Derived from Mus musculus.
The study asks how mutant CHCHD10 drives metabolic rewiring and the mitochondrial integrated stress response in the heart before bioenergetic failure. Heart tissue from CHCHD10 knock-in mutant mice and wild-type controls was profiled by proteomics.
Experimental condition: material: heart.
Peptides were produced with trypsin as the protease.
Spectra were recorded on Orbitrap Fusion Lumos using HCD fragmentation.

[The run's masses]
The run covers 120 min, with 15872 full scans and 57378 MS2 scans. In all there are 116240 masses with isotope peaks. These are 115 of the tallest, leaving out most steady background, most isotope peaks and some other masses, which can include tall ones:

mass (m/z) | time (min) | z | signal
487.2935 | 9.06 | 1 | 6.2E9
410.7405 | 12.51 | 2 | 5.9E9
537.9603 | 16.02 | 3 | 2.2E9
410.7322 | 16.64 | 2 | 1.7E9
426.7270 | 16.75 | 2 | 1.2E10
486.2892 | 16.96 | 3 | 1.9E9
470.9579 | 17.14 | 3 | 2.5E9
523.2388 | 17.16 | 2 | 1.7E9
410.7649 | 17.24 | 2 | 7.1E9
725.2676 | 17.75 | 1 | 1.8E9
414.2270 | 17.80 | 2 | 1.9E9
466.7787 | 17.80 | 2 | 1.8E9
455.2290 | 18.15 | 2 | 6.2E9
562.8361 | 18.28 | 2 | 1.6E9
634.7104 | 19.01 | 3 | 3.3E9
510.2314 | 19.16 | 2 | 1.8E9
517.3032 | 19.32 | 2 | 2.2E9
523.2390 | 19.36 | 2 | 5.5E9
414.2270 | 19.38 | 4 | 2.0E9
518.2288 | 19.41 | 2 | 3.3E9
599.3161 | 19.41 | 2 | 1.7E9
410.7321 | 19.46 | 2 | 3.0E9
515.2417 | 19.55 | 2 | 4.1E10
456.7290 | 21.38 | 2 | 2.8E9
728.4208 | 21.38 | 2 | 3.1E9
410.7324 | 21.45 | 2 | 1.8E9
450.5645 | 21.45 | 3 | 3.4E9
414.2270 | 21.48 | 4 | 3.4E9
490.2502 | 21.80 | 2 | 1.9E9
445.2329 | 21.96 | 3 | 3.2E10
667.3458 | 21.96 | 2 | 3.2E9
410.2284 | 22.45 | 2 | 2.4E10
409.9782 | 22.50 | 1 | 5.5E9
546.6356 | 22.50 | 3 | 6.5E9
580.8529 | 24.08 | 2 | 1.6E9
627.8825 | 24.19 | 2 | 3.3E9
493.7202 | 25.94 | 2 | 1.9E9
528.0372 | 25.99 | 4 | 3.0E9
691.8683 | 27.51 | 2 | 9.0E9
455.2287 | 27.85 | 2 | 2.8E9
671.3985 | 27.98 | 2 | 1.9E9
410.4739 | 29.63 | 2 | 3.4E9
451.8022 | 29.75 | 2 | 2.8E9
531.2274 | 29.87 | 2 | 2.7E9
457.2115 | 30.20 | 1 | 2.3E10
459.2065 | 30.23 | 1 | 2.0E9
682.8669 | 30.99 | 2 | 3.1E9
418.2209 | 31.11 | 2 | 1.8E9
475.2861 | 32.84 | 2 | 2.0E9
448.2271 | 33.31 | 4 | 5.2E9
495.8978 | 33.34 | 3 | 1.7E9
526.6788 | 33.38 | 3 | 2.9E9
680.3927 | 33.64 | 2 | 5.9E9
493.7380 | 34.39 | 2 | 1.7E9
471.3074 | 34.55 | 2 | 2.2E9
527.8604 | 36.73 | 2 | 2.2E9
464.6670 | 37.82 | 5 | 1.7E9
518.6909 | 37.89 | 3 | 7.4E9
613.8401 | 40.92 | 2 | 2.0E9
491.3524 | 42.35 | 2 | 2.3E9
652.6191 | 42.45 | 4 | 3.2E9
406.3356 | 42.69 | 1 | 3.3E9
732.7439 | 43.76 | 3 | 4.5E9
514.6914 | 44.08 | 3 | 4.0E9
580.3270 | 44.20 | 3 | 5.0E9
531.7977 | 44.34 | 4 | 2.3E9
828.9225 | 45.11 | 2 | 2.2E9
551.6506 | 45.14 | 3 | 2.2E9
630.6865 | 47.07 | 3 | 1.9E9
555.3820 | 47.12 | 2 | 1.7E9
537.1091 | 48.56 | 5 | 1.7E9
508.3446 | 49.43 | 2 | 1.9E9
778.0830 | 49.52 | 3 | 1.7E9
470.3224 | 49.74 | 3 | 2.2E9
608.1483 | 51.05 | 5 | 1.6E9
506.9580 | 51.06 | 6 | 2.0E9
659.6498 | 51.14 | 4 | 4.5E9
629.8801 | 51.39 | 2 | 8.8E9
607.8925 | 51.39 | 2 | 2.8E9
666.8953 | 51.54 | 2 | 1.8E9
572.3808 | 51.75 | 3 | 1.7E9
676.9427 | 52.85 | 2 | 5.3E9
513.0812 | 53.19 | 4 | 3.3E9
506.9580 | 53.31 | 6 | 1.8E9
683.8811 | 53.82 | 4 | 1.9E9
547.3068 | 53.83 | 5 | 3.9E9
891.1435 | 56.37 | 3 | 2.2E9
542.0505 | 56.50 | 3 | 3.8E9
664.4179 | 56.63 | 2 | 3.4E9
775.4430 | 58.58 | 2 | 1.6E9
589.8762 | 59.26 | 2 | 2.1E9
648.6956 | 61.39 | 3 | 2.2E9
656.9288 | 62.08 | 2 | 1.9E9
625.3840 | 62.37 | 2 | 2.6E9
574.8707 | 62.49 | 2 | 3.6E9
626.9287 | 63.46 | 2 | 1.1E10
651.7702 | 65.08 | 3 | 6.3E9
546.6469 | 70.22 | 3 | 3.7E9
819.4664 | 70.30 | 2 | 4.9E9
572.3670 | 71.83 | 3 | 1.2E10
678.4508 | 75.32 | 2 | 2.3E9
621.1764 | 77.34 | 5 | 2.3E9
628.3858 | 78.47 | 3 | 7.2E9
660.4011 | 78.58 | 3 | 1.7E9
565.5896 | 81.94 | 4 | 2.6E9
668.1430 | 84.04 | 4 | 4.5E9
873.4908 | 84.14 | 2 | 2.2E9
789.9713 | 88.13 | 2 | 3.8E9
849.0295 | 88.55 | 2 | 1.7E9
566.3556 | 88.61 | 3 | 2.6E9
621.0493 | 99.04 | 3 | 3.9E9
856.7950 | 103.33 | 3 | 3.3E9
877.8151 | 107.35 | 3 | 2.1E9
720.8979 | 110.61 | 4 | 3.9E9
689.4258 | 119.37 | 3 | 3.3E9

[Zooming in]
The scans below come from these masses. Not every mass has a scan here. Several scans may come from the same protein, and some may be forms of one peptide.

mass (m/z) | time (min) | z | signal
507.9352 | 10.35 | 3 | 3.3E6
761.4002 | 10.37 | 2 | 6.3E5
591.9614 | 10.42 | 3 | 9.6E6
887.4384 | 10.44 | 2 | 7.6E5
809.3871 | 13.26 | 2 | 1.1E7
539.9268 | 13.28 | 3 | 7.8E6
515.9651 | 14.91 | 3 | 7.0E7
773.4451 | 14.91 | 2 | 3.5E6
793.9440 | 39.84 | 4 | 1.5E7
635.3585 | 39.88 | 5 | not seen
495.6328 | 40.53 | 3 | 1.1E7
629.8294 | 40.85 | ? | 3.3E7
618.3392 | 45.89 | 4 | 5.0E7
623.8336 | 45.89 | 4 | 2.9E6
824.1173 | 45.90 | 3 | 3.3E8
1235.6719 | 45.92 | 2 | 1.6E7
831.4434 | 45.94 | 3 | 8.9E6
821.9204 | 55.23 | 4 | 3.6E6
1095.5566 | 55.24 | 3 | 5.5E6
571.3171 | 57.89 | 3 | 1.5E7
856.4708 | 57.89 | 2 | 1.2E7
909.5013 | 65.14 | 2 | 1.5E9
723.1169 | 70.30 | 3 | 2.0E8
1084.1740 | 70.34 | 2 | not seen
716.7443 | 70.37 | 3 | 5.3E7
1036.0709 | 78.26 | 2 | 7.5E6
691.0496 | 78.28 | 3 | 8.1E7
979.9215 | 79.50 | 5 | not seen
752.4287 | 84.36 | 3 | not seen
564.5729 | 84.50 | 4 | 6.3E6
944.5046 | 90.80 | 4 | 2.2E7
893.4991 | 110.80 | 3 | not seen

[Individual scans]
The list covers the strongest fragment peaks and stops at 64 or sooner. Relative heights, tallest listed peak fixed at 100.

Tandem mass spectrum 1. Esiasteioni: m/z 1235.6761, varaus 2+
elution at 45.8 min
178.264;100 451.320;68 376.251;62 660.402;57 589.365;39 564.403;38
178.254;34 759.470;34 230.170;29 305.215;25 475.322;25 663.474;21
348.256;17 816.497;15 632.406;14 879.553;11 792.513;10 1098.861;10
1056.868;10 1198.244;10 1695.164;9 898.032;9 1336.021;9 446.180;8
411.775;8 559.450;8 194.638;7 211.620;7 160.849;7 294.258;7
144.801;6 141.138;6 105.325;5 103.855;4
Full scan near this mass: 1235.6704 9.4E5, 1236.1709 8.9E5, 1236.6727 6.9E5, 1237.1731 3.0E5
ID: [TMTpro]-AVNAVGTSENSQESEVIK[TMTpro]
How sure: 0.99
Runners-up: n/a
Source protein: Myomesin 2 (Myom2, Q14BI5)
Ions assigned:
451.32  y1
564.40  y2
663.47  y3
792.51  y4
879.55  y5
376.25  b1
475.32  b2
589.37  b3
660.40  b4
759.47  b5
816.50  b6
348.26  a1
632.41  a4
305.22  whole tag

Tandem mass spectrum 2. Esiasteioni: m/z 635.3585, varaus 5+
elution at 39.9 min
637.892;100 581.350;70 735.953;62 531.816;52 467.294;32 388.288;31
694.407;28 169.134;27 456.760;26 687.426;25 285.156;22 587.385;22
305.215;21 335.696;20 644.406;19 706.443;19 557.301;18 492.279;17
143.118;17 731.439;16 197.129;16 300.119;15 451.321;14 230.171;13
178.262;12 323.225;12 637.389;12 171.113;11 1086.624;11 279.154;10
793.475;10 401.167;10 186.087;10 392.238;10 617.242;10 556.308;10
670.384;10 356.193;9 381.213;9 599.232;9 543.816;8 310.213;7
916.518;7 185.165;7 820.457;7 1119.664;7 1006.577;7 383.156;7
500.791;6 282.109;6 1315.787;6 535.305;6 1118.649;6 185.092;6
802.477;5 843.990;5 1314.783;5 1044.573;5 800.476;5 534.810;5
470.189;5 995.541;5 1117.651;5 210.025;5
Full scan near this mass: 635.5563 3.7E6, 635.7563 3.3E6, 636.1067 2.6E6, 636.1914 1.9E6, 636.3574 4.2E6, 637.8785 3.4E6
ID: AVNASGPGK[TMTpro]PSDTSEPVLVEARPGTK[TMTpro]
How sure: 0.99
Runners-up: n/a
Source protein: Myomesin 2 (Myom2, Q14BI5)
Ions assigned:
451.32  y1
706.44  y4
467.29  y6^2
531.82  y7^2
581.35  y8^2
637.89  y9^2
687.43  y10^2
735.95  y11^2
800.48  y12^2
843.99  y13^2
995.54  y16^2
171.11  b2
285.16  b3
356.19  b4
1086.62  b9
543.82  b9^2
534.81  b9-18^2
535.31  b9-17^2
143.12  a2
169.13  int(PV-28)
185.09  int(PS)
186.09  int(NA)
197.13  int(PV)
282.11  int(PSD-18)
300.12  int(PSD)
310.21  int(PVL)
401.17  int(PSDT)
587.39  int(PGK[TMTpro])
617.24  int(PSDTSE)
644.41  int(GPGK[TMTpro])
305.22  whole tag

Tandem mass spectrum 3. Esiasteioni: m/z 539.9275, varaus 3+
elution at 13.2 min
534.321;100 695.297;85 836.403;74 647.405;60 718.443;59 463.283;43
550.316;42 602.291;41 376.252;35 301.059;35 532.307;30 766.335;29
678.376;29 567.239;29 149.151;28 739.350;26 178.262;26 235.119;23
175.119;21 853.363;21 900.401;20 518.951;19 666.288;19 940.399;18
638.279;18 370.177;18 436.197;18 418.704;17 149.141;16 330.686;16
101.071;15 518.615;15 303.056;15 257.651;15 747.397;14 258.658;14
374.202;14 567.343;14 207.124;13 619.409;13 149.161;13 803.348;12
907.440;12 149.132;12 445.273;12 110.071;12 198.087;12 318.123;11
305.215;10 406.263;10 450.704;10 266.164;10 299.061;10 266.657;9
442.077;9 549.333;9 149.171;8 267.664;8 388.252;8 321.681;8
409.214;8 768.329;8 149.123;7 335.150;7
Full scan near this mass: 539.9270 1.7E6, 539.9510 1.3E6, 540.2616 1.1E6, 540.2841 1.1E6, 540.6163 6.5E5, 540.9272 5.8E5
ID: [TMTpro]-ASSQSSAGAMTC[Carbamidomethyl]R
How sure: 0.99
Runners-up: n/a
Source protein: Myomesin 2 (Myom2, Q14BI5)
Ions assigned:
175.12  y1
335.15  y2
436.20  y3
567.24  y4
638.28  y5
695.30  y6
766.34  y7
853.36  y8
940.40  y9
376.25  b1
463.28  b2
550.32  b3
678.38  b4
318.12  y2-17
445.27  b2-18
532.31  b3-18
747.40  b5-18
101.07  immonium Q
305.22  whole tag
Apparently also in the isolation window: [TMTpro]-TQLAPHSEQM[Oxidation]R, 3+, precursor 539.95. Ions: b2 534.32, b3 647.41, y5 666.29, b4 718.44, y6 803.35, y7 900.40

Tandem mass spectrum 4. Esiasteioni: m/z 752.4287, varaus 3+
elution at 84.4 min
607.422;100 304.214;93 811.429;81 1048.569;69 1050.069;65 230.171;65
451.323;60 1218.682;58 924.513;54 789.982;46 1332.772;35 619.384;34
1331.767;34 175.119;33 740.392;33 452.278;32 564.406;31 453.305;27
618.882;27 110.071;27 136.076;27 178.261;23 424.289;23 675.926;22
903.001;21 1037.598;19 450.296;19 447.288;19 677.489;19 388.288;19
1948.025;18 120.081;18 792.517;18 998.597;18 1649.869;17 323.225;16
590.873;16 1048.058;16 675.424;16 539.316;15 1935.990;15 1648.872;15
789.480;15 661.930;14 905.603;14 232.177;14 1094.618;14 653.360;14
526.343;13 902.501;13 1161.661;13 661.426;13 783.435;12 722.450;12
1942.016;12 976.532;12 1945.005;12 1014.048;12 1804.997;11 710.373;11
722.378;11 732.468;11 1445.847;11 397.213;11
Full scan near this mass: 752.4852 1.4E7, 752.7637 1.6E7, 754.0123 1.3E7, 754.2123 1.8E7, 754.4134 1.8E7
ID: [TMTpro]-FSGGSAIIGYYLDK[TMTpro]R
How sure: 0.99
Runners-up: n/a
Source protein: Myomesin 2 (Myom2, Q14BI5)
Ions assigned:
175.12  y1
607.42  y2
304.21  y2^2
722.45  y3
998.60  y5
1161.66  y6
1218.68  y7
1331.77  y8
902.50  y14^2
539.32  b2
653.36  b4
740.39  b5
811.43  b6
924.51  b7
1037.60  b8
1094.62  b9
722.38  b5-18
424.29  a1
783.44  a6
661.43  int(LDK[TMTpro])
120.08  immonium F
136.08  immonium Y
903.00  y14^2+i
1332.77  y8+i

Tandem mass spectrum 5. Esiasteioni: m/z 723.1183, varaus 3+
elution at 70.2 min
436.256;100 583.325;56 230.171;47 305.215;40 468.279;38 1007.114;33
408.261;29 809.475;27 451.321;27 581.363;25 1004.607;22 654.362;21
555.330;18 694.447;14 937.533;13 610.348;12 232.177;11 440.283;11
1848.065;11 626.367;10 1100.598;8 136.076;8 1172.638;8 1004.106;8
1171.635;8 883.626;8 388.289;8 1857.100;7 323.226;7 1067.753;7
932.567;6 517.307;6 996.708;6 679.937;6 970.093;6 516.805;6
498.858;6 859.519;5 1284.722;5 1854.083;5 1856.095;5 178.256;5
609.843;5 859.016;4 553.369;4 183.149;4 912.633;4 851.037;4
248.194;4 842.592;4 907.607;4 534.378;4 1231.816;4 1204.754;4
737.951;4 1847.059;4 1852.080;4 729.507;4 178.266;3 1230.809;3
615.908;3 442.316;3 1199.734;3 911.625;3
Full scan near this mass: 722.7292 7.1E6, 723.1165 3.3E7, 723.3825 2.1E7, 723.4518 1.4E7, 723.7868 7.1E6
ID: [TMTpro]-YLLDQYALK[TMTpro]K[TMTpro]
How sure: 0.99
Runners-up: n/a
Source protein: Myomesin 2 (Myom2, Q14BI5)
Ions assigned:
451.32  y1
883.63  y2
442.32  y2^2
996.71  y3
498.86  y3^2
1067.75  y4
534.38  y4^2
1230.81  y5
615.91  y5^2
679.94  y6^2
468.28  b1
581.36  b2
694.45  b3
809.48  b4
937.53  b5
1100.60  b6
1171.64  b7
1284.72  b8
859.02  b9^2
440.28  a1
553.37  a2
136.08  immonium Y
305.22  whole tag
859.52  b9^2+i
1172.64  b7+i
1231.82  y5+i

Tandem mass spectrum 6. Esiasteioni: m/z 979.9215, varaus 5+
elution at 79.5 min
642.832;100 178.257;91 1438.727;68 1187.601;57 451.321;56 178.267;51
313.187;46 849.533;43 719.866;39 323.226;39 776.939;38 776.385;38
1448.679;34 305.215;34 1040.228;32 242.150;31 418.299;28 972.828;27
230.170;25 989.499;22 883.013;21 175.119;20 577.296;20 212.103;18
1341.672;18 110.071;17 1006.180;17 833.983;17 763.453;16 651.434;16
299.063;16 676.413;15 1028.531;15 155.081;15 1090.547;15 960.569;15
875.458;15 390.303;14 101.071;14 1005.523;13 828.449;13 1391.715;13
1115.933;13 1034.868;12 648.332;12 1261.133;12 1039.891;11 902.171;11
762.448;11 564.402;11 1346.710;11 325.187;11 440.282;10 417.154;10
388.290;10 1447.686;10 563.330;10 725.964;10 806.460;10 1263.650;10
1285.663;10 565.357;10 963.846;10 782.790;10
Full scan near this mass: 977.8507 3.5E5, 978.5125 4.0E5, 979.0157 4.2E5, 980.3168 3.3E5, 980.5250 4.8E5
ID: [TMTpro]-LQAIHLEGEK[TMTpro]EIVIYQDDLEGDVQIPGPPTNVQASEVSR
How sure: 0.90
Runners-up: n/a
Source protein: Myomesin 2 (Myom2, Q14BI5)
Ions assigned:
175.12  y1
577.30  y5
648.33  y6
776.39  y7
875.46  y8
989.50  y9
1090.55  y10
1187.60  y11
642.83  y12^2
1341.67  y13
1438.73  y14
719.87  y14^2
418.30  b1
1039.89  b22^3
849.53  b5-18
390.30  a1
313.19  int(QAI)
101.07  immonium Q
110.07  immonium H
305.22  whole tag
1040.23  b22^3+i

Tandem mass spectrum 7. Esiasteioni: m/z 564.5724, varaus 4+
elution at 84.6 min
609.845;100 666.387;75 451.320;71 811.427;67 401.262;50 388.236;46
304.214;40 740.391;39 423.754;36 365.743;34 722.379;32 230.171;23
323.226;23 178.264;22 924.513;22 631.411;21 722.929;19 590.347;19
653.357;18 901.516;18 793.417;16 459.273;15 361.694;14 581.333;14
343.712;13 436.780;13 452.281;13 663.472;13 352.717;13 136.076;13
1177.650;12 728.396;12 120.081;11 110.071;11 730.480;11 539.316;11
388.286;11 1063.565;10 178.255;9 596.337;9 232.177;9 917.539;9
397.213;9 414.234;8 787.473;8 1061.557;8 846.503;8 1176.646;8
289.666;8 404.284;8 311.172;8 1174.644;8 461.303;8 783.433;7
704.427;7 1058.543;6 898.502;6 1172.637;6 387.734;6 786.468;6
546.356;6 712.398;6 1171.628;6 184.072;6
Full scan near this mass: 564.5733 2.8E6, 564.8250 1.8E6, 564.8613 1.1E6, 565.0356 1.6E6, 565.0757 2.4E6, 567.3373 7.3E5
The same neutral mass as scan 4, in a different charge state and at about the same time. The peaks in common include scan 4's b2, b4, b5, b6, b7 and y2^2.
ID: [TMTpro]-FSGGSAIIGYYLDK[TMTpro]R
How sure: 0.99
Runners-up: n/a
Source protein: Myomesin 2 (Myom2, Q14BI5)
Ions assigned:
304.21  y2^2
581.33  y6^2
609.85  y7^2
666.39  y8^2
722.93  y9^2
452.28  b1
539.32  b2
596.34  b3
653.36  b4
740.39  b5
811.43  b6
924.51  b7
722.38  b5-18
793.42  b6-18
712.40  a5
783.43  a6
120.08  immonium F
136.08  immonium Y
Apparently also in the isolation window: [TMTpro]-AVASAAAALVLK[TMTpro], 3+, precursor 565.03. Ions: y1 451.32, b3 546.36, y3 663.47, b5 704.43, b7 846.50, b8 917.54

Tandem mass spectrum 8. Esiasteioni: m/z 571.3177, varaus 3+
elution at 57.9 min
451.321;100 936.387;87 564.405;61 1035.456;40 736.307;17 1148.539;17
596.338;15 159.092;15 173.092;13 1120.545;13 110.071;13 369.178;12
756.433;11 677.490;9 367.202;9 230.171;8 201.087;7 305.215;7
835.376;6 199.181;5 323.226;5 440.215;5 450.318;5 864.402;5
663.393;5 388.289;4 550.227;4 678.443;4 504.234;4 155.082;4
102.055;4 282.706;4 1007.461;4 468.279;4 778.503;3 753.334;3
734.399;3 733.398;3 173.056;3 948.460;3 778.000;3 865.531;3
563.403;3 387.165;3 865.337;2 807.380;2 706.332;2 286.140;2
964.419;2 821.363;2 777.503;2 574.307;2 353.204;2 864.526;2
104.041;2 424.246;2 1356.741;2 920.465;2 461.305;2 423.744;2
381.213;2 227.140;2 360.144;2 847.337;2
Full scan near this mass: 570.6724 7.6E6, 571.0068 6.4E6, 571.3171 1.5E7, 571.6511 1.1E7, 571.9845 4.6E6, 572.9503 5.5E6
ID: AEWYRDDVLLK[TMTpro]
How sure: 0.99
Runners-up: n/a
Source protein: Myomesin 2 (Myom2, Q14BI5)
Ions assigned:
451.32  y1
564.41  y2
282.71  y2^2
677.49  y3
663.39  y8^2
756.43  y9^2
201.09  b2
387.17  b3
550.23  b4
706.33  b5
821.36  b6
936.39  b7
1035.46  b8
1148.54  b9
173.09  a2
1007.46  a8
1120.55  a9
102.06  immonium E
159.09  immonium W
305.22  whole tag

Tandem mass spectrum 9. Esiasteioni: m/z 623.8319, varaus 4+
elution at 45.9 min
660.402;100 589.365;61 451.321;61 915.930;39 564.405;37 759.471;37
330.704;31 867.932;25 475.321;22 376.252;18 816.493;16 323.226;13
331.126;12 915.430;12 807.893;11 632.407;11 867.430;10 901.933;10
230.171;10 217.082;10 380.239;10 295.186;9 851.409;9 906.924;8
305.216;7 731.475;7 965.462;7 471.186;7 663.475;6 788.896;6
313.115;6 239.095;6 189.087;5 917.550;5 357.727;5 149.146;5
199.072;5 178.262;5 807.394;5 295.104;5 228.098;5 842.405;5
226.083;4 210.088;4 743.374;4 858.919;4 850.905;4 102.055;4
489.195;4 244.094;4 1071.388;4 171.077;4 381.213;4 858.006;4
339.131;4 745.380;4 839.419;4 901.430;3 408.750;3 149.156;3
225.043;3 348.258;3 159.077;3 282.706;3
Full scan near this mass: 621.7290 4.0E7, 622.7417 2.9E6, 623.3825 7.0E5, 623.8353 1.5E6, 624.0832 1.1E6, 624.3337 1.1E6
Against scan 1, this peptide measures about 21.96 Da heavier. The peaks in common include scan 1's b2, b3, b4, b5, b6, y1, y2 and y3.
ID: [TMTpro]-AVNAVGTSENSQESEVIK[TMTpro] with a sodium ion in place of a proton (+21.982 Da); the site is not settled
How sure: 0.90
Runners-up: n/a
Source protein: Myomesin 2 (Myom2, Q14BI5)
Ions assigned:
451.32  y1
564.41  y2
282.71  y2^2
663.48  y3
867.43  y13^2
376.25  b1
475.32  b2
589.37  b3
660.40  b4
759.47  b5
816.49  b6
858.92  y13-17^2
348.26  a1
632.41  a4
731.48  a5
159.08  int(GT)
171.08  int(TS-18)
189.09  int(TS)
199.07  int(ES-18)
217.08  int(ES)
102.06  immonium E
305.22  whole tag

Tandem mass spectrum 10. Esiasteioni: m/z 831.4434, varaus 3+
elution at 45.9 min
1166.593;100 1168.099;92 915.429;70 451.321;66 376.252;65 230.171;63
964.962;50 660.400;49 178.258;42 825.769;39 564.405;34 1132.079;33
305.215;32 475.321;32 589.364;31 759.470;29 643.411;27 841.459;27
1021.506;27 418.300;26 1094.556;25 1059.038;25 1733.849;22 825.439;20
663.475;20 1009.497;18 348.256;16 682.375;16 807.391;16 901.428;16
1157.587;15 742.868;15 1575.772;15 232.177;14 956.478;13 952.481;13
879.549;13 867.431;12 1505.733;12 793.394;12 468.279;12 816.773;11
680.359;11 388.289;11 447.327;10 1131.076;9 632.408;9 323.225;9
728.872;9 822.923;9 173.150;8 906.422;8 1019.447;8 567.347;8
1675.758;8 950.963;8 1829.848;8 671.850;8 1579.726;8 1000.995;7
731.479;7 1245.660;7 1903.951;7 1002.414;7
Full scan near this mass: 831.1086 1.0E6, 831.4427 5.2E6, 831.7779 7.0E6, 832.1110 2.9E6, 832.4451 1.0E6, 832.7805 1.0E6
Same neutral mass as scan 9, in a different charge state and at about the same time. A modification may sit on another residue here, which would move the fragments between the two sites. Recurring here: that scan's b2, b3, b4, b5, y1, y2, y3 and y13^2.
ID: [TMTpro]-AVNAVGTSENSQESEVIK[TMTpro], carrying a sodium ion in place of a proton (+21.982 Da) at an undetermined site
How sure: 0.90
Runners-up: n/a
Source protein: Myomesin 2 (Myom2, Q14BI5)
Ions assigned:
451.32  y1
564.41  y2
663.48  y3
879.55  y5
1245.66  y8
680.36  y9^2
1575.77  y11
1733.85  y13
867.43  y13^2
1903.95  y15
952.48  y15^2
1009.50  y16^2
1059.04  y17^2
376.25  b1
475.32  b2
589.36  b3
660.40  b4
759.47  b5
1829.85  b15
671.85  y9-17^2
1001.00  y16-17^2
348.26  a1
447.33  a2
632.41  a4
731.48  a5
825.44  precursor-18^3
825.77  precursor-17^3
305.22  whole tag

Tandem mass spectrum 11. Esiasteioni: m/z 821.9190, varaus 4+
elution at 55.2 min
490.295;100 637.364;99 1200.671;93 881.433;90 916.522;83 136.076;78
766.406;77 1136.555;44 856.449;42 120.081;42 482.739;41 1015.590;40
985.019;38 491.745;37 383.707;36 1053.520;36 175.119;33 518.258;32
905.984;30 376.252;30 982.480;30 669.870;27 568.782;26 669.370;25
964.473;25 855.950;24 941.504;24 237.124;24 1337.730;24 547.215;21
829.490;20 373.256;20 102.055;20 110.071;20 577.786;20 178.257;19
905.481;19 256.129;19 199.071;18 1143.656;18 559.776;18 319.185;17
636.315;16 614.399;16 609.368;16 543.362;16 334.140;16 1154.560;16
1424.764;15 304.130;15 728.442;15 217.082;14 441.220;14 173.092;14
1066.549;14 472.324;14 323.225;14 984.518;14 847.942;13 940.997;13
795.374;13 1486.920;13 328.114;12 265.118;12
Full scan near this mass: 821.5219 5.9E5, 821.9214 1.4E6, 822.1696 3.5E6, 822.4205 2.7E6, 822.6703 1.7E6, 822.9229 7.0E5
ID: [TMTpro]-ANFEDTATYSAVATNSHGQVSTNAAVVVR
How sure: 0.99
Runners-up: n/a
Source protein: Myomesin 2 (Myom2, Q14BI5)
Ions assigned:
175.12  y1
373.26  y3
472.32  y4
543.36  y5
614.40  y6
728.44  y7
829.49  y8
916.52  y9
1015.59  y10
1143.66  y11
1200.67  y12
1337.73  y13
669.37  y13^2
1424.76  y14
855.95  y17^2
905.48  y18^2
941.00  y19^2
984.52  y20^2
376.25  b1
490.30  b2
637.36  b3
766.41  b4
881.43  b5
982.48  b6
1053.52  b7
1154.56  b8
964.47  b6-18
1136.56  b8-18
609.37  a3
173.09  int(TA)
199.07  int(DT-18)
217.08  int(DT)
237.12  int(TY-28)
265.12  int(TY)
102.06  immonium E
110.07  immonium H
120.08  immonium F
136.08  immonium Y
669.87  y13^2+i
856.45  y17^2+i
905.98  y18^2+i
941.50  y19^2+i

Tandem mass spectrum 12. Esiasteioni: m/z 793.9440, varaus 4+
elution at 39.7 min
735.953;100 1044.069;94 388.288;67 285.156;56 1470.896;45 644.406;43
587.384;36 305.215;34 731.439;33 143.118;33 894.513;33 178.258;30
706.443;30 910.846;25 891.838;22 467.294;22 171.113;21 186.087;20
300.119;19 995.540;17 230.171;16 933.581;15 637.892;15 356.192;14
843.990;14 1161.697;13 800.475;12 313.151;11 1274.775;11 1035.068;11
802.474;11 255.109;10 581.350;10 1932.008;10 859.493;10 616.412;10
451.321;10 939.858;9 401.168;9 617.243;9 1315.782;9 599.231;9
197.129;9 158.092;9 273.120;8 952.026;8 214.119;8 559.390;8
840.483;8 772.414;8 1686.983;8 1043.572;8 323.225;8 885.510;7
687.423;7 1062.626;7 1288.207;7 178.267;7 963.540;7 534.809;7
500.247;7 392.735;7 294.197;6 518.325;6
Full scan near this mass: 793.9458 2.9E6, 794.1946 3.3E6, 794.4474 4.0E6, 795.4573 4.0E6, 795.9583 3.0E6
The same neutral mass as scan 2, in a different charge state and at about the same time. Shared peaks include scan 2's y6^2, y8^2, y9^2, y10^2, y11^2, y12^2, y13^2 and y16^2.
ID: AVNASGPGK[TMTpro]PSDTSEPVLVEARPGTK[TMTpro]
How sure: 0.99
Runners-up: n/a
Source protein: Myomesin 2 (Myom2, Q14BI5)
Ions assigned:
451.32  y1
706.44  y4
933.58  y6
467.29  y6^2
1062.63  y7
1161.70  y8
581.35  y8^2
1274.78  y9
637.89  y9^2
687.42  y10^2
1470.90  y11
735.95  y11^2
800.48  y12^2
1686.98  y13
843.99  y13^2
894.51  y14^2
952.03  y15^2
995.54  y16^2
1044.07  y17^2
840.48  y18^3
859.49  y19^3
891.84  y20^3
910.85  y21^3
939.86  y22^3
963.54  y23^3
171.11  b2
285.16  b3
356.19  b4
500.25  b6
885.51  y14-18^2
1035.07  y17-18^2
534.81  b9-18^2
143.12  a2
158.09  int(NA-28)
186.09  int(NA)
197.13  int(PV)
214.12  int(VN)
255.11  int(NAS-18)
273.12  int(NAS)
300.12  int(PSD)
313.15  int(ASGP)
401.17  int(PSDT)
587.38  int(PGK[TMTpro])
617.24  int(PSDTSE)
644.41  int(GPGK[TMTpro])
305.22  whole tag

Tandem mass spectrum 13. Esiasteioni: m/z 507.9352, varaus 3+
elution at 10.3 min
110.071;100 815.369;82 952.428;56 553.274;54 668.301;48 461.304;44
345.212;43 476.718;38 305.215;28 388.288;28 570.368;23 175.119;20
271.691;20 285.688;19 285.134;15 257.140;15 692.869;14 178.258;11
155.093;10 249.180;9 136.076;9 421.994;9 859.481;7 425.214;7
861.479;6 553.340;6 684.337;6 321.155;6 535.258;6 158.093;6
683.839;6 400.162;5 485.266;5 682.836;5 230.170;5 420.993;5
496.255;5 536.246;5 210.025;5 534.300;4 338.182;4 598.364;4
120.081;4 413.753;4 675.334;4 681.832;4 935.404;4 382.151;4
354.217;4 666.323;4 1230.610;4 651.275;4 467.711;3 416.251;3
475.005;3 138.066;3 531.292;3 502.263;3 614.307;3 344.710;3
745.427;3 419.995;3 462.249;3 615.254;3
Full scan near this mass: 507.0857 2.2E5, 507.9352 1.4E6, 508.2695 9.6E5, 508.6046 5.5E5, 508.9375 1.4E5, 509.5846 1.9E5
ID: HK[TMTpro]HFDQSYR
How sure: 0.99
Runners-up: n/a
Source protein: Myomesin 2 (Myom2, Q14BI5)
Ions assigned:
175.12  y1
338.18  y2
425.21  y3
553.27  y4
668.30  y5
815.37  y6
952.43  y7
476.72  y7^2
692.87  y8^2
462.25  y8^3
570.37  b2
285.69  b2^2
354.22  b3^2
485.27  b5^2
158.09  y1-17
321.16  y2-17
535.26  y4-18
536.25  y4-17
651.28  y5-17
935.40  y7-17
467.71  y7-18^2
553.34  b2-17
345.21  b3-18^2
502.26  precursor-17^3
257.14  int(HF-28)
285.13  int(HF)
400.16  int(HFD)
110.07  immonium H
120.08  immonium F
136.08  immonium Y
305.22  whole tag

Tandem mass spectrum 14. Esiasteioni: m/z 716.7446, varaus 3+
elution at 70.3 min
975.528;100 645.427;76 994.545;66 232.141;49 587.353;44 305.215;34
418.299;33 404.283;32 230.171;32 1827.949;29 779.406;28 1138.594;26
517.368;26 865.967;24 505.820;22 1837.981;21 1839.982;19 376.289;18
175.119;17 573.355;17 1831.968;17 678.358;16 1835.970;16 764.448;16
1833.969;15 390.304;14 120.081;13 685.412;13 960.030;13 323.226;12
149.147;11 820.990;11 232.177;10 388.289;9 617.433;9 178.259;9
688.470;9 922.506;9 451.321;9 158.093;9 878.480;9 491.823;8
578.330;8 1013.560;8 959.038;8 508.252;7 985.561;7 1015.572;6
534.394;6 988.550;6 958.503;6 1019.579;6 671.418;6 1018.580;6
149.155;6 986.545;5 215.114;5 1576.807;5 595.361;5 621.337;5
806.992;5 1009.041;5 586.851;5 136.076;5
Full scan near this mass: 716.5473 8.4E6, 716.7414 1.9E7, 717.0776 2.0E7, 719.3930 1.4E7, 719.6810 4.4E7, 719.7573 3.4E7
ID: [TMTpro]-IC[Carbamidomethyl]K[TMTpro]YPVTGLFEGR
How sure: 0.99
Runners-up: n/a
Source protein: Myomesin 2 (Myom2, Q14BI5)
Ions assigned:
175.12  y1
232.14  y2
508.25  y4
621.34  y5
678.36  y6
779.41  y7
878.48  y8
975.53  y9
1138.59  y10
865.97  y12^2
418.30  b1
578.33  b2
505.82  b3^2
587.35  b4^2
685.41  b6^2
764.45  b8^2
820.99  b9^2
959.04  b11^2
158.09  y1-17
215.11  y2-17
958.50  y9-17
390.30  a1
120.08  immonium F
136.08  immonium Y
305.22  whole tag

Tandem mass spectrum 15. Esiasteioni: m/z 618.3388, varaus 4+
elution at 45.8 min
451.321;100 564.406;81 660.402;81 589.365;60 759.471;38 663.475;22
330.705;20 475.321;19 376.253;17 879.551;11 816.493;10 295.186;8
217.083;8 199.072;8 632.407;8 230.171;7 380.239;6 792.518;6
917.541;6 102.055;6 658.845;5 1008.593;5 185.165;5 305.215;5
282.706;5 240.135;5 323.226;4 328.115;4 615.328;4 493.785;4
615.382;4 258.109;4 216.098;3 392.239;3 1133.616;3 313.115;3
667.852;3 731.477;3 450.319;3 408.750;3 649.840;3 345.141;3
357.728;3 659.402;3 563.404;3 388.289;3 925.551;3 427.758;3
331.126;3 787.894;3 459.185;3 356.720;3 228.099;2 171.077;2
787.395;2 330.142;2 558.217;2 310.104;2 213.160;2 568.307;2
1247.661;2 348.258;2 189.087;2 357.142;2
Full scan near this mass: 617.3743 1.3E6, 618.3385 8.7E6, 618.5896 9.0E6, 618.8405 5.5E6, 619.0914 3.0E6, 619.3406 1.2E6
The same neutral mass as scan 1, at another charge and at about the same time. The peaks in common include scan 1's b4, b5, b6, y1, y2, y3, y4 and y5.
ID: [TMTpro]-AVNAVGTSENSQESEVIK[TMTpro]
How sure: 0.99
Runners-up: n/a
Source protein: Myomesin 2 (Myom2, Q14BI5)
Ions assigned:
451.32  y1
564.41  y2
282.71  y2^2
663.48  y3
792.52  y4
879.55  y5
1008.59  y6
376.25  b1
475.32  b2
589.37  b3
660.40  b4
759.47  b5
816.49  b6
917.54  b7
1133.62  b9
1247.66  b10
348.26  a1
632.41  a4
731.48  a5
171.08  int(TS-18)
185.17  int(VI-28)
189.09  int(TS)
199.07  int(SE-18)
213.16  int(VI)
216.10  int(SQ)
217.08  int(SE)
258.11  int(QE)
313.12  int(SEN-18)
330.14  int(NSQ)
331.13  int(SEN)
345.14  int(SQE)
459.19  int(ENSQ)
102.06  immonium E
305.22  whole tag

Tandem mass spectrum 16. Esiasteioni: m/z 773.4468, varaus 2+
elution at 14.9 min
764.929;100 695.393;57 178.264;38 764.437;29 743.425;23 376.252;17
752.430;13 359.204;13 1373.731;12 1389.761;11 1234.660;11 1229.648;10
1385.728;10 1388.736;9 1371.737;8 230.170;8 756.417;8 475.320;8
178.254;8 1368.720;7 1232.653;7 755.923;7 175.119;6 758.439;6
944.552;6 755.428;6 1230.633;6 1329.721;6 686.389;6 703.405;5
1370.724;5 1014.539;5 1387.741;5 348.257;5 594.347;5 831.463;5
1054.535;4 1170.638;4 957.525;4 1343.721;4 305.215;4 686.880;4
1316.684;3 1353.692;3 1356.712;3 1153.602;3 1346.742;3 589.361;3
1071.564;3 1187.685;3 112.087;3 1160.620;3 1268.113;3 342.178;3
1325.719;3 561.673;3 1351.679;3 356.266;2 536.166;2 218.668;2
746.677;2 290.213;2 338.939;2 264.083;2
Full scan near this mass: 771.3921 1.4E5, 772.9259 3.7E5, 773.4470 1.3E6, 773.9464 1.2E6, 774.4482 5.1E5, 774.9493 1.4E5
ID: [TMTpro]-AVNNAGISRPSR
How sure: 0.99
Runners-up: n/a
Source protein: Myomesin 2 (Myom2, Q14BI5)
Ions assigned:
175.12  y1
359.20  y3
957.53  y9
1071.56  y10
1170.64  y11
376.25  b1
475.32  b2
589.36  b3
703.41  b4
831.46  b6
944.55  b7
1187.69  b9
594.35  b9^2
686.39  b11^2
342.18  y3-17
755.43  y7-17
1054.54  y10-17
1153.60  y11-17
348.26  a1
764.44  precursor-18^2
764.93  precursor-17^2
112.09  immonium R-17
305.22  whole tag

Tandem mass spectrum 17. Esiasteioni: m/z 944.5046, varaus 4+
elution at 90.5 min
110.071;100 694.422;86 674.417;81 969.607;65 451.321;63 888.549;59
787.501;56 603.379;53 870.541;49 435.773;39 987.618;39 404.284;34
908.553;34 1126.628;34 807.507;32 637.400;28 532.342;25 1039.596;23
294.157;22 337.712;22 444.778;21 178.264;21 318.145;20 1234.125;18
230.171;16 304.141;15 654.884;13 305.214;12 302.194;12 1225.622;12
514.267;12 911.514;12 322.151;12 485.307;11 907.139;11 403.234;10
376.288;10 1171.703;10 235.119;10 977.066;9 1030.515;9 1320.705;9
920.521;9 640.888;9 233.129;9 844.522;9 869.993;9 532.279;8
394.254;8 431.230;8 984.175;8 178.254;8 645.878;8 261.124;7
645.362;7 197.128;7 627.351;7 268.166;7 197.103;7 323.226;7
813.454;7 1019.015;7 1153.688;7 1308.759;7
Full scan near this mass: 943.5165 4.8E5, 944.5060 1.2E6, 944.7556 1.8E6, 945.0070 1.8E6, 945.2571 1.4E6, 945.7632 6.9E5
ID: [TMTpro]-VQAALTVPSHPYGITLLNC[Carbamidomethyl]DGHSMTLGWK[TMTpro]
How sure: 0.99
Runners-up: n/a
Source protein: Myomesin 2 (Myom2, Q14BI5)
Ions assigned:
451.32  y1
637.40  y2
694.42  y3
807.51  y4
908.55  y5
1039.60  y6
1126.63  y7
1320.71  y9
1019.02  y15^2
1234.13  y19^2
404.28  b1
532.34  b2
603.38  b3
674.42  b4
787.50  b5
888.55  b6
987.62  b7
1171.70  b9
1308.76  b10
654.88  b10^2
813.45  b13^2
869.99  b14^2
920.52  b15^2
977.07  b16^2
1225.62  y19-17^2
870.54  b6-18
969.61  b7-18
1153.69  b9-18
645.88  b10-18^2
911.51  b15-18^2
376.29  a1
197.13  int(VP)
233.13  int(PY-28)
235.12  int(HP)
261.12  int(PY)
304.14  int(PSH-18)
318.15  int(PYG)
322.15  int(PSH)
431.23  int(PYGI)
532.28  int(PYGIT)
645.36  int(PYGITL)
110.07  immonium H
305.21  whole tag

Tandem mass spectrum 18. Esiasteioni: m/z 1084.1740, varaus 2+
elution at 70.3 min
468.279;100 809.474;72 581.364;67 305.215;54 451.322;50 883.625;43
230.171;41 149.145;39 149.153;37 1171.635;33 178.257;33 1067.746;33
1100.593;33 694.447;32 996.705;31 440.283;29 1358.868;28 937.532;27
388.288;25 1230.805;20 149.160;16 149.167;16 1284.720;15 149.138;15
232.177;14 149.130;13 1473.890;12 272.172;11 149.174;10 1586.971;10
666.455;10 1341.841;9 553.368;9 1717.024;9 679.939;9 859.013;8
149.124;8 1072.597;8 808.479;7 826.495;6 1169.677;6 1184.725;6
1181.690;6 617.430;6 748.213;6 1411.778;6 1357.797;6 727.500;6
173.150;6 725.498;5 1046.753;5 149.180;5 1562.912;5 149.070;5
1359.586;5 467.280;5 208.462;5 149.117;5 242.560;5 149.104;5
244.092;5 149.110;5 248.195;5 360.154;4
The same neutral mass as scan 5, at another charge and at about the same time. Recurring here: scan 5's b8, b9^2, y1, y2, y3, y4, y5 and y6^2.
ID: [TMTpro]-YLLDQYALK[TMTpro]K[TMTpro]
How sure: 0.99
Runners-up: n/a
Source protein: Myomesin 2 (Myom2, Q14BI5)
Ions assigned:
451.32  y1
883.63  y2
996.71  y3
1067.75  y4
1230.81  y5
1358.87  y6
679.94  y6^2
1473.89  y7
1586.97  y8
468.28  b1
581.36  b2
694.45  b3
809.47  b4
937.53  b5
1100.59  b6
1171.64  b7
1284.72  b8
1717.02  b9
859.01  b9^2
1341.84  y6-17
440.28  a1
553.37  a2
666.46  a3
1072.60  a6
244.09  int(DQ)
617.43  int(ALK[TMTpro])
305.22  whole tag

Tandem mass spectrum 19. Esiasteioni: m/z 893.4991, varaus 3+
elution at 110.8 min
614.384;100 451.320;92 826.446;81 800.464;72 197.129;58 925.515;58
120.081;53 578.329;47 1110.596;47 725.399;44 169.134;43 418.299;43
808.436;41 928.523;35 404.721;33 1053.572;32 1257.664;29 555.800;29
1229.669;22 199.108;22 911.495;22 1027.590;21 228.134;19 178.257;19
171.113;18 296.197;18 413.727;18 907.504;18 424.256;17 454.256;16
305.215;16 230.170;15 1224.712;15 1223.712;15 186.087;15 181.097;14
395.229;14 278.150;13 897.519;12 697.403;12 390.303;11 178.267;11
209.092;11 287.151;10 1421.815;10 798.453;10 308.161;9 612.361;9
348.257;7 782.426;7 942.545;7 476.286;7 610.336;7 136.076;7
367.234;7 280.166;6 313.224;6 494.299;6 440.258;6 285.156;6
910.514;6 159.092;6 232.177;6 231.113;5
ID: [TMTpro]-LC[Carbamidomethyl]FTVQGFPTPVVQWYK[TMTpro]
How sure: 0.99
Runners-up: n/a
Source protein: Myomesin 2 (Myom2, Q14BI5)
Ions assigned:
451.32  y1
614.38  y2
800.46  y3
928.52  y4
1027.59  y5
1223.71  y7
612.36  y7^2
1421.82  y9
418.30  b1
578.33  b2
725.40  b3
826.45  b4
925.52  b5
1053.57  b6
1110.60  b7
1257.66  b8
910.51  y4-18
911.50  y4-17
808.44  b4-18
907.50  b5-18
390.30  a1
697.40  a3
798.45  a4
897.52  a5
1229.67  a8
169.13  int(PV-28)
171.11  int(PT-28)
181.10  int(PT-18)
186.09  int(QG)
197.13  int(PV)
199.11  int(PT)
228.13  int(VQ)
285.16  int(VQG)
296.20  int(PVV)
395.23  int(PTPV)
424.26  int(PVVQ)
494.30  int(PTPVV)
610.34  int(PVVQW)
120.08  immonium F
136.08  immonium Y
159.09  immonium W
305.22  whole tag
1224.71  y7+i

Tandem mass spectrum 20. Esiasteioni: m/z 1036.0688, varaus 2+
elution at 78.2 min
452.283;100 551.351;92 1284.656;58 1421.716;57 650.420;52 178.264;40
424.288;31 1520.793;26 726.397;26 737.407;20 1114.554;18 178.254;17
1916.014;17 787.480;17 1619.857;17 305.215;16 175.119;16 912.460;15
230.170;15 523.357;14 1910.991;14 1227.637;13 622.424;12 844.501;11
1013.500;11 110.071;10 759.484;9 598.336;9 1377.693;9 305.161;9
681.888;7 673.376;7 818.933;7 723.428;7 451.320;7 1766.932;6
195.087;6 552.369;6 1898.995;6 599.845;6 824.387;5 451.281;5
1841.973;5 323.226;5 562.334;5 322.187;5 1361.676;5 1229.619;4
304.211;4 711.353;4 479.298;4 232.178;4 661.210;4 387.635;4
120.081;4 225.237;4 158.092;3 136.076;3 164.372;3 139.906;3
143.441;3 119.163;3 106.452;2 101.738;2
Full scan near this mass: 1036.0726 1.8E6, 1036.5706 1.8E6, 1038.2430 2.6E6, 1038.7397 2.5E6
ID: [TMTpro]-FVVHGLTTGEQYIFR
How sure: 0.99
Runners-up: n/a
Source protein: Myomesin 2 (Myom2, Q14BI5)
Ions assigned:
175.12  y1
322.19  y2
598.34  y4
726.40  y5
912.46  y7
1013.50  y8
1114.55  y9
1227.64  y10
1284.66  y11
1421.72  y12
1520.79  y13
1619.86  y14
452.28  b1
551.35  b2
650.42  b3
787.48  b4
844.50  b5
673.38  b10^2
737.41  b11^2
818.93  b12^2
158.09  y1-17
305.16  y2-17
599.85  b9-18^2
424.29  a1
523.36  a2
622.42  a3
759.48  a4
195.09  int(HG)
110.07  immonium H
120.08  immonium F
136.08  immonium Y
305.22  whole tag

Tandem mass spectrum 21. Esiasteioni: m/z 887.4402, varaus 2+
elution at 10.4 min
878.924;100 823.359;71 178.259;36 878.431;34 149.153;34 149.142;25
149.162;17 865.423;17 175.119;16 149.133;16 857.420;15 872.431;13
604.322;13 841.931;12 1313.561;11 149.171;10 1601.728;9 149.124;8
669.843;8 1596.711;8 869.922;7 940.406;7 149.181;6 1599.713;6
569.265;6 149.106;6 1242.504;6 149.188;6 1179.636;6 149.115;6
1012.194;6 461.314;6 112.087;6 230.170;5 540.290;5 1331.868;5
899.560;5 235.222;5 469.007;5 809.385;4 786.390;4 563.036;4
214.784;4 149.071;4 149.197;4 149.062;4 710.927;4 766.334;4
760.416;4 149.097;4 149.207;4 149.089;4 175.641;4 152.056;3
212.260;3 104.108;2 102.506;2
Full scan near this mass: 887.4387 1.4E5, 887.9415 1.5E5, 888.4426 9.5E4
Compared with scan 3, this peptide measures about 156.11 Da heavier. Shared peaks include that scan's y1, y7 and y9.
ID: [TMTpro]-RASSQSSAGAMTC[Carbamidomethyl]R
How sure: 0.99
Runners-up: n/a
Source protein: Myomesin 2 (Myom2, Q14BI5)
Ions assigned:
175.12  y1
766.33  y7
940.41  y9
1242.50  y12
1313.56  y13
461.31  b1
540.29  b8^2
604.32  b10^2
669.84  b11^2
878.43  precursor-18^2
878.92  precursor-17^2
112.09  immonium R-17

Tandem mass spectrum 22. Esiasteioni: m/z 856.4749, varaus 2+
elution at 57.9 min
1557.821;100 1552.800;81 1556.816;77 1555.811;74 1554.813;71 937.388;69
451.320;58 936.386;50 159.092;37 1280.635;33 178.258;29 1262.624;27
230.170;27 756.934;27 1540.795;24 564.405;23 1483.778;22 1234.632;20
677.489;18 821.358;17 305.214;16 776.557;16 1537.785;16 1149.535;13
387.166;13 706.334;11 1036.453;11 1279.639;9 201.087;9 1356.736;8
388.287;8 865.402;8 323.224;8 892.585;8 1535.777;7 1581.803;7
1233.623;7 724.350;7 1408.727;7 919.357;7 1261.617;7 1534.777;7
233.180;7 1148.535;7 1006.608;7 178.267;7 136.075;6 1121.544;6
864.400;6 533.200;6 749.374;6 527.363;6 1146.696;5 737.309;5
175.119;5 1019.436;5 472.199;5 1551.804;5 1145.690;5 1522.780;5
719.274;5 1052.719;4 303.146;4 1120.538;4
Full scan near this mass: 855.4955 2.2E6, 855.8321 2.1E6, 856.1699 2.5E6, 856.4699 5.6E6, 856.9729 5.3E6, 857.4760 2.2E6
The same neutral mass as scan 8, in a different charge state and at about the same time. Recurring here: scan 8's b3, b5, b6, b7, b9, y1, y2 and y3.
ID: AEWYRDDVLLK[TMTpro]
How sure: 0.99
Runners-up: n/a
Source protein: Myomesin 2 (Myom2, Q14BI5)
Ions assigned:
451.32  y1
564.41  y2
677.49  y3
776.56  y4
1006.61  y6
201.09  b2
387.17  b3
706.33  b5
821.36  b6
936.39  b7
1148.54  b9
1261.62  b10
1145.69  y7-17
919.36  b7-17
1120.54  a9
1233.62  a10
136.08  immonium Y
159.09  immonium W
305.21  whole tag
1121.54  a9+i
1146.70  y7-17+i

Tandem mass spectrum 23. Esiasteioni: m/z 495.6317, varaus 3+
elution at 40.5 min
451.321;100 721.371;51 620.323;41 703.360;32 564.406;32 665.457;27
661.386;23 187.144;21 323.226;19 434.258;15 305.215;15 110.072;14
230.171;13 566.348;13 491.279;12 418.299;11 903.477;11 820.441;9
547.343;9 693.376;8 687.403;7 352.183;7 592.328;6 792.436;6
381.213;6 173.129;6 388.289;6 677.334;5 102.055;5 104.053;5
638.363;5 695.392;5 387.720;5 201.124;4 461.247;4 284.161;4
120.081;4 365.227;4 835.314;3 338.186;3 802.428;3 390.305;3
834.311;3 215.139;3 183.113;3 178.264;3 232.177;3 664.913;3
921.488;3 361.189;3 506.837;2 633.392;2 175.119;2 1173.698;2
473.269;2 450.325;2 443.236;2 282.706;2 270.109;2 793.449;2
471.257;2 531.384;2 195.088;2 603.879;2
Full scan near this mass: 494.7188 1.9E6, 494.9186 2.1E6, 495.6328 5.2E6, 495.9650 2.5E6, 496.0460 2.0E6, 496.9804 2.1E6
ID: [TMTpro]-EGETVTLK[TMTpro]
How sure: 0.99
Runners-up: n/a
Source protein: Myomesin 2 (Myom2, Q14BI5)
Ions assigned:
451.32  y1
564.41  y2
282.71  y2^2
665.46  y3
434.26  b1
491.28  b2
620.32  b3
721.37  b4
820.44  b5
921.49  b6
473.27  b2-18
703.36  b4-18
802.43  b5-18
903.48  b6-18
592.33  a3
693.38  a4
173.13  int(TV-28)
183.11  int(TV-18)
187.14  int(TL-28)
201.12  int(TV)
215.14  int(TL)
102.06  immonium E
305.22  whole tag

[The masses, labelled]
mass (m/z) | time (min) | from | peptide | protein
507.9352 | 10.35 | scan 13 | HK[TMTpro]HFDQSYR | Myom2
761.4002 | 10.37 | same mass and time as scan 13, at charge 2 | HK[TMTpro]HFDQSYR | Myom2
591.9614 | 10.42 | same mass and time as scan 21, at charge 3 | [TMTpro]-RASSQSSAGAMTC[Carbamidomethyl]R | Myom2
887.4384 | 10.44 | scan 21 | [TMTpro]-RASSQSSAGAMTC[Carbamidomethyl]R | Myom2
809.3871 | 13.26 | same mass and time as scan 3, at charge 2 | [TMTpro]-ASSQSSAGAMTC[Carbamidomethyl]R | Myom2
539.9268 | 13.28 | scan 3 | [TMTpro]-ASSQSSAGAMTC[Carbamidomethyl]R | Myom2
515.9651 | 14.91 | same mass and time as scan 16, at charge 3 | [TMTpro]-AVNNAGISRPSR | Myom2
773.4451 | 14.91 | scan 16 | [TMTpro]-AVNNAGISRPSR | Myom2
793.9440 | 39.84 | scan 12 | AVNASGPGK[TMTpro]PSDTSEPVLVEARPGTK[TMTpro] | Myom2
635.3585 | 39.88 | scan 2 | AVNASGPGK[TMTpro]PSDTSEPVLVEARPGTK[TMTpro] | Myom2
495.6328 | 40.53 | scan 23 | [TMTpro]-EGETVTLK[TMTpro] | Myom2
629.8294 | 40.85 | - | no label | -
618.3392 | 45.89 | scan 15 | [TMTpro]-AVNAVGTSENSQESEVIK[TMTpro] | Myom2
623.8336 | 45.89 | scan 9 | [TMTpro]-AVNAVGTSENSQESEVIK[TMTpro] + a sodium ion in place of a proton (+21.982 Da) (site open) | Myom2
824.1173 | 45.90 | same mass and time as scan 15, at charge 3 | [TMTpro]-AVNAVGTSENSQESEVIK[TMTpro] | Myom2
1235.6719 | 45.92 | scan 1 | [TMTpro]-AVNAVGTSENSQESEVIK[TMTpro] | Myom2
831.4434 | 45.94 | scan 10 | [TMTpro]-AVNAVGTSENSQESEVIK[TMTpro] + a sodium ion in place of a proton (+21.982 Da) (site open) | Myom2
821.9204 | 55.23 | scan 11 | [TMTpro]-ANFEDTATYSAVATNSHGQVSTNAAVVVR | Myom2
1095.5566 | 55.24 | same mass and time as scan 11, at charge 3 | [TMTpro]-ANFEDTATYSAVATNSHGQVSTNAAVVVR | Myom2
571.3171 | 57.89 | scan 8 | AEWYRDDVLLK[TMTpro] | Myom2
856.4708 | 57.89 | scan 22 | AEWYRDDVLLK[TMTpro] | Myom2
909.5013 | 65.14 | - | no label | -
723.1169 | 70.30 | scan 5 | [TMTpro]-YLLDQYALK[TMTpro]K[TMTpro] | Myom2
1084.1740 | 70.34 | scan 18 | [TMTpro]-YLLDQYALK[TMTpro]K[TMTpro] | Myom2
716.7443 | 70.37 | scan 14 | [TMTpro]-IC[Carbamidomethyl]K[TMTpro]YPVTGLFEGR | Myom2
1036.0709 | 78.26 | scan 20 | [TMTpro]-FVVHGLTTGEQYIFR | Myom2
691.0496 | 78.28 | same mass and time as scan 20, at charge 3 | [TMTpro]-FVVHGLTTGEQYIFR | Myom2
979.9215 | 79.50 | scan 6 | [TMTpro]-LQAIHLEGEK[TMTpro]EIVIYQDDLEGDVQIPGPPTNVQASEVSR | Myom2
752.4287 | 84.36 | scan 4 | [TMTpro]-FSGGSAIIGYYLDK[TMTpro]R | Myom2
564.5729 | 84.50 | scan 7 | [TMTpro]-FSGGSAIIGYYLDK[TMTpro]R | Myom2
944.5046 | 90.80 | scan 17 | [TMTpro]-VQAALTVPSHPYGITLLNC[Carbamidomethyl]DGHSMTLGWK[TMTpro] | Myom2
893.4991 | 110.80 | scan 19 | [TMTpro]-LC[Carbamidomethyl]FTVQGFPTPVVQWYK[TMTpro] | Myom2

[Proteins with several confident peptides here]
- Scans 1, 2, 3, 4, 5, 6, 7, 8, 9, 10, 11, 12, 13, 14, 15, 16, 17, 18, 19, 20, 21, 22 and 23: 16 peptides of Myomesin 2 (Myom2, Q14BI5). These scans cover residues 13-21, 27-36, 56-69, 173-189, 219-247, 291-298, 314-324, 439-451, 459-470, 486-524, 669-683, 686-732, 736-750 and 889-914 of its 1463 residues.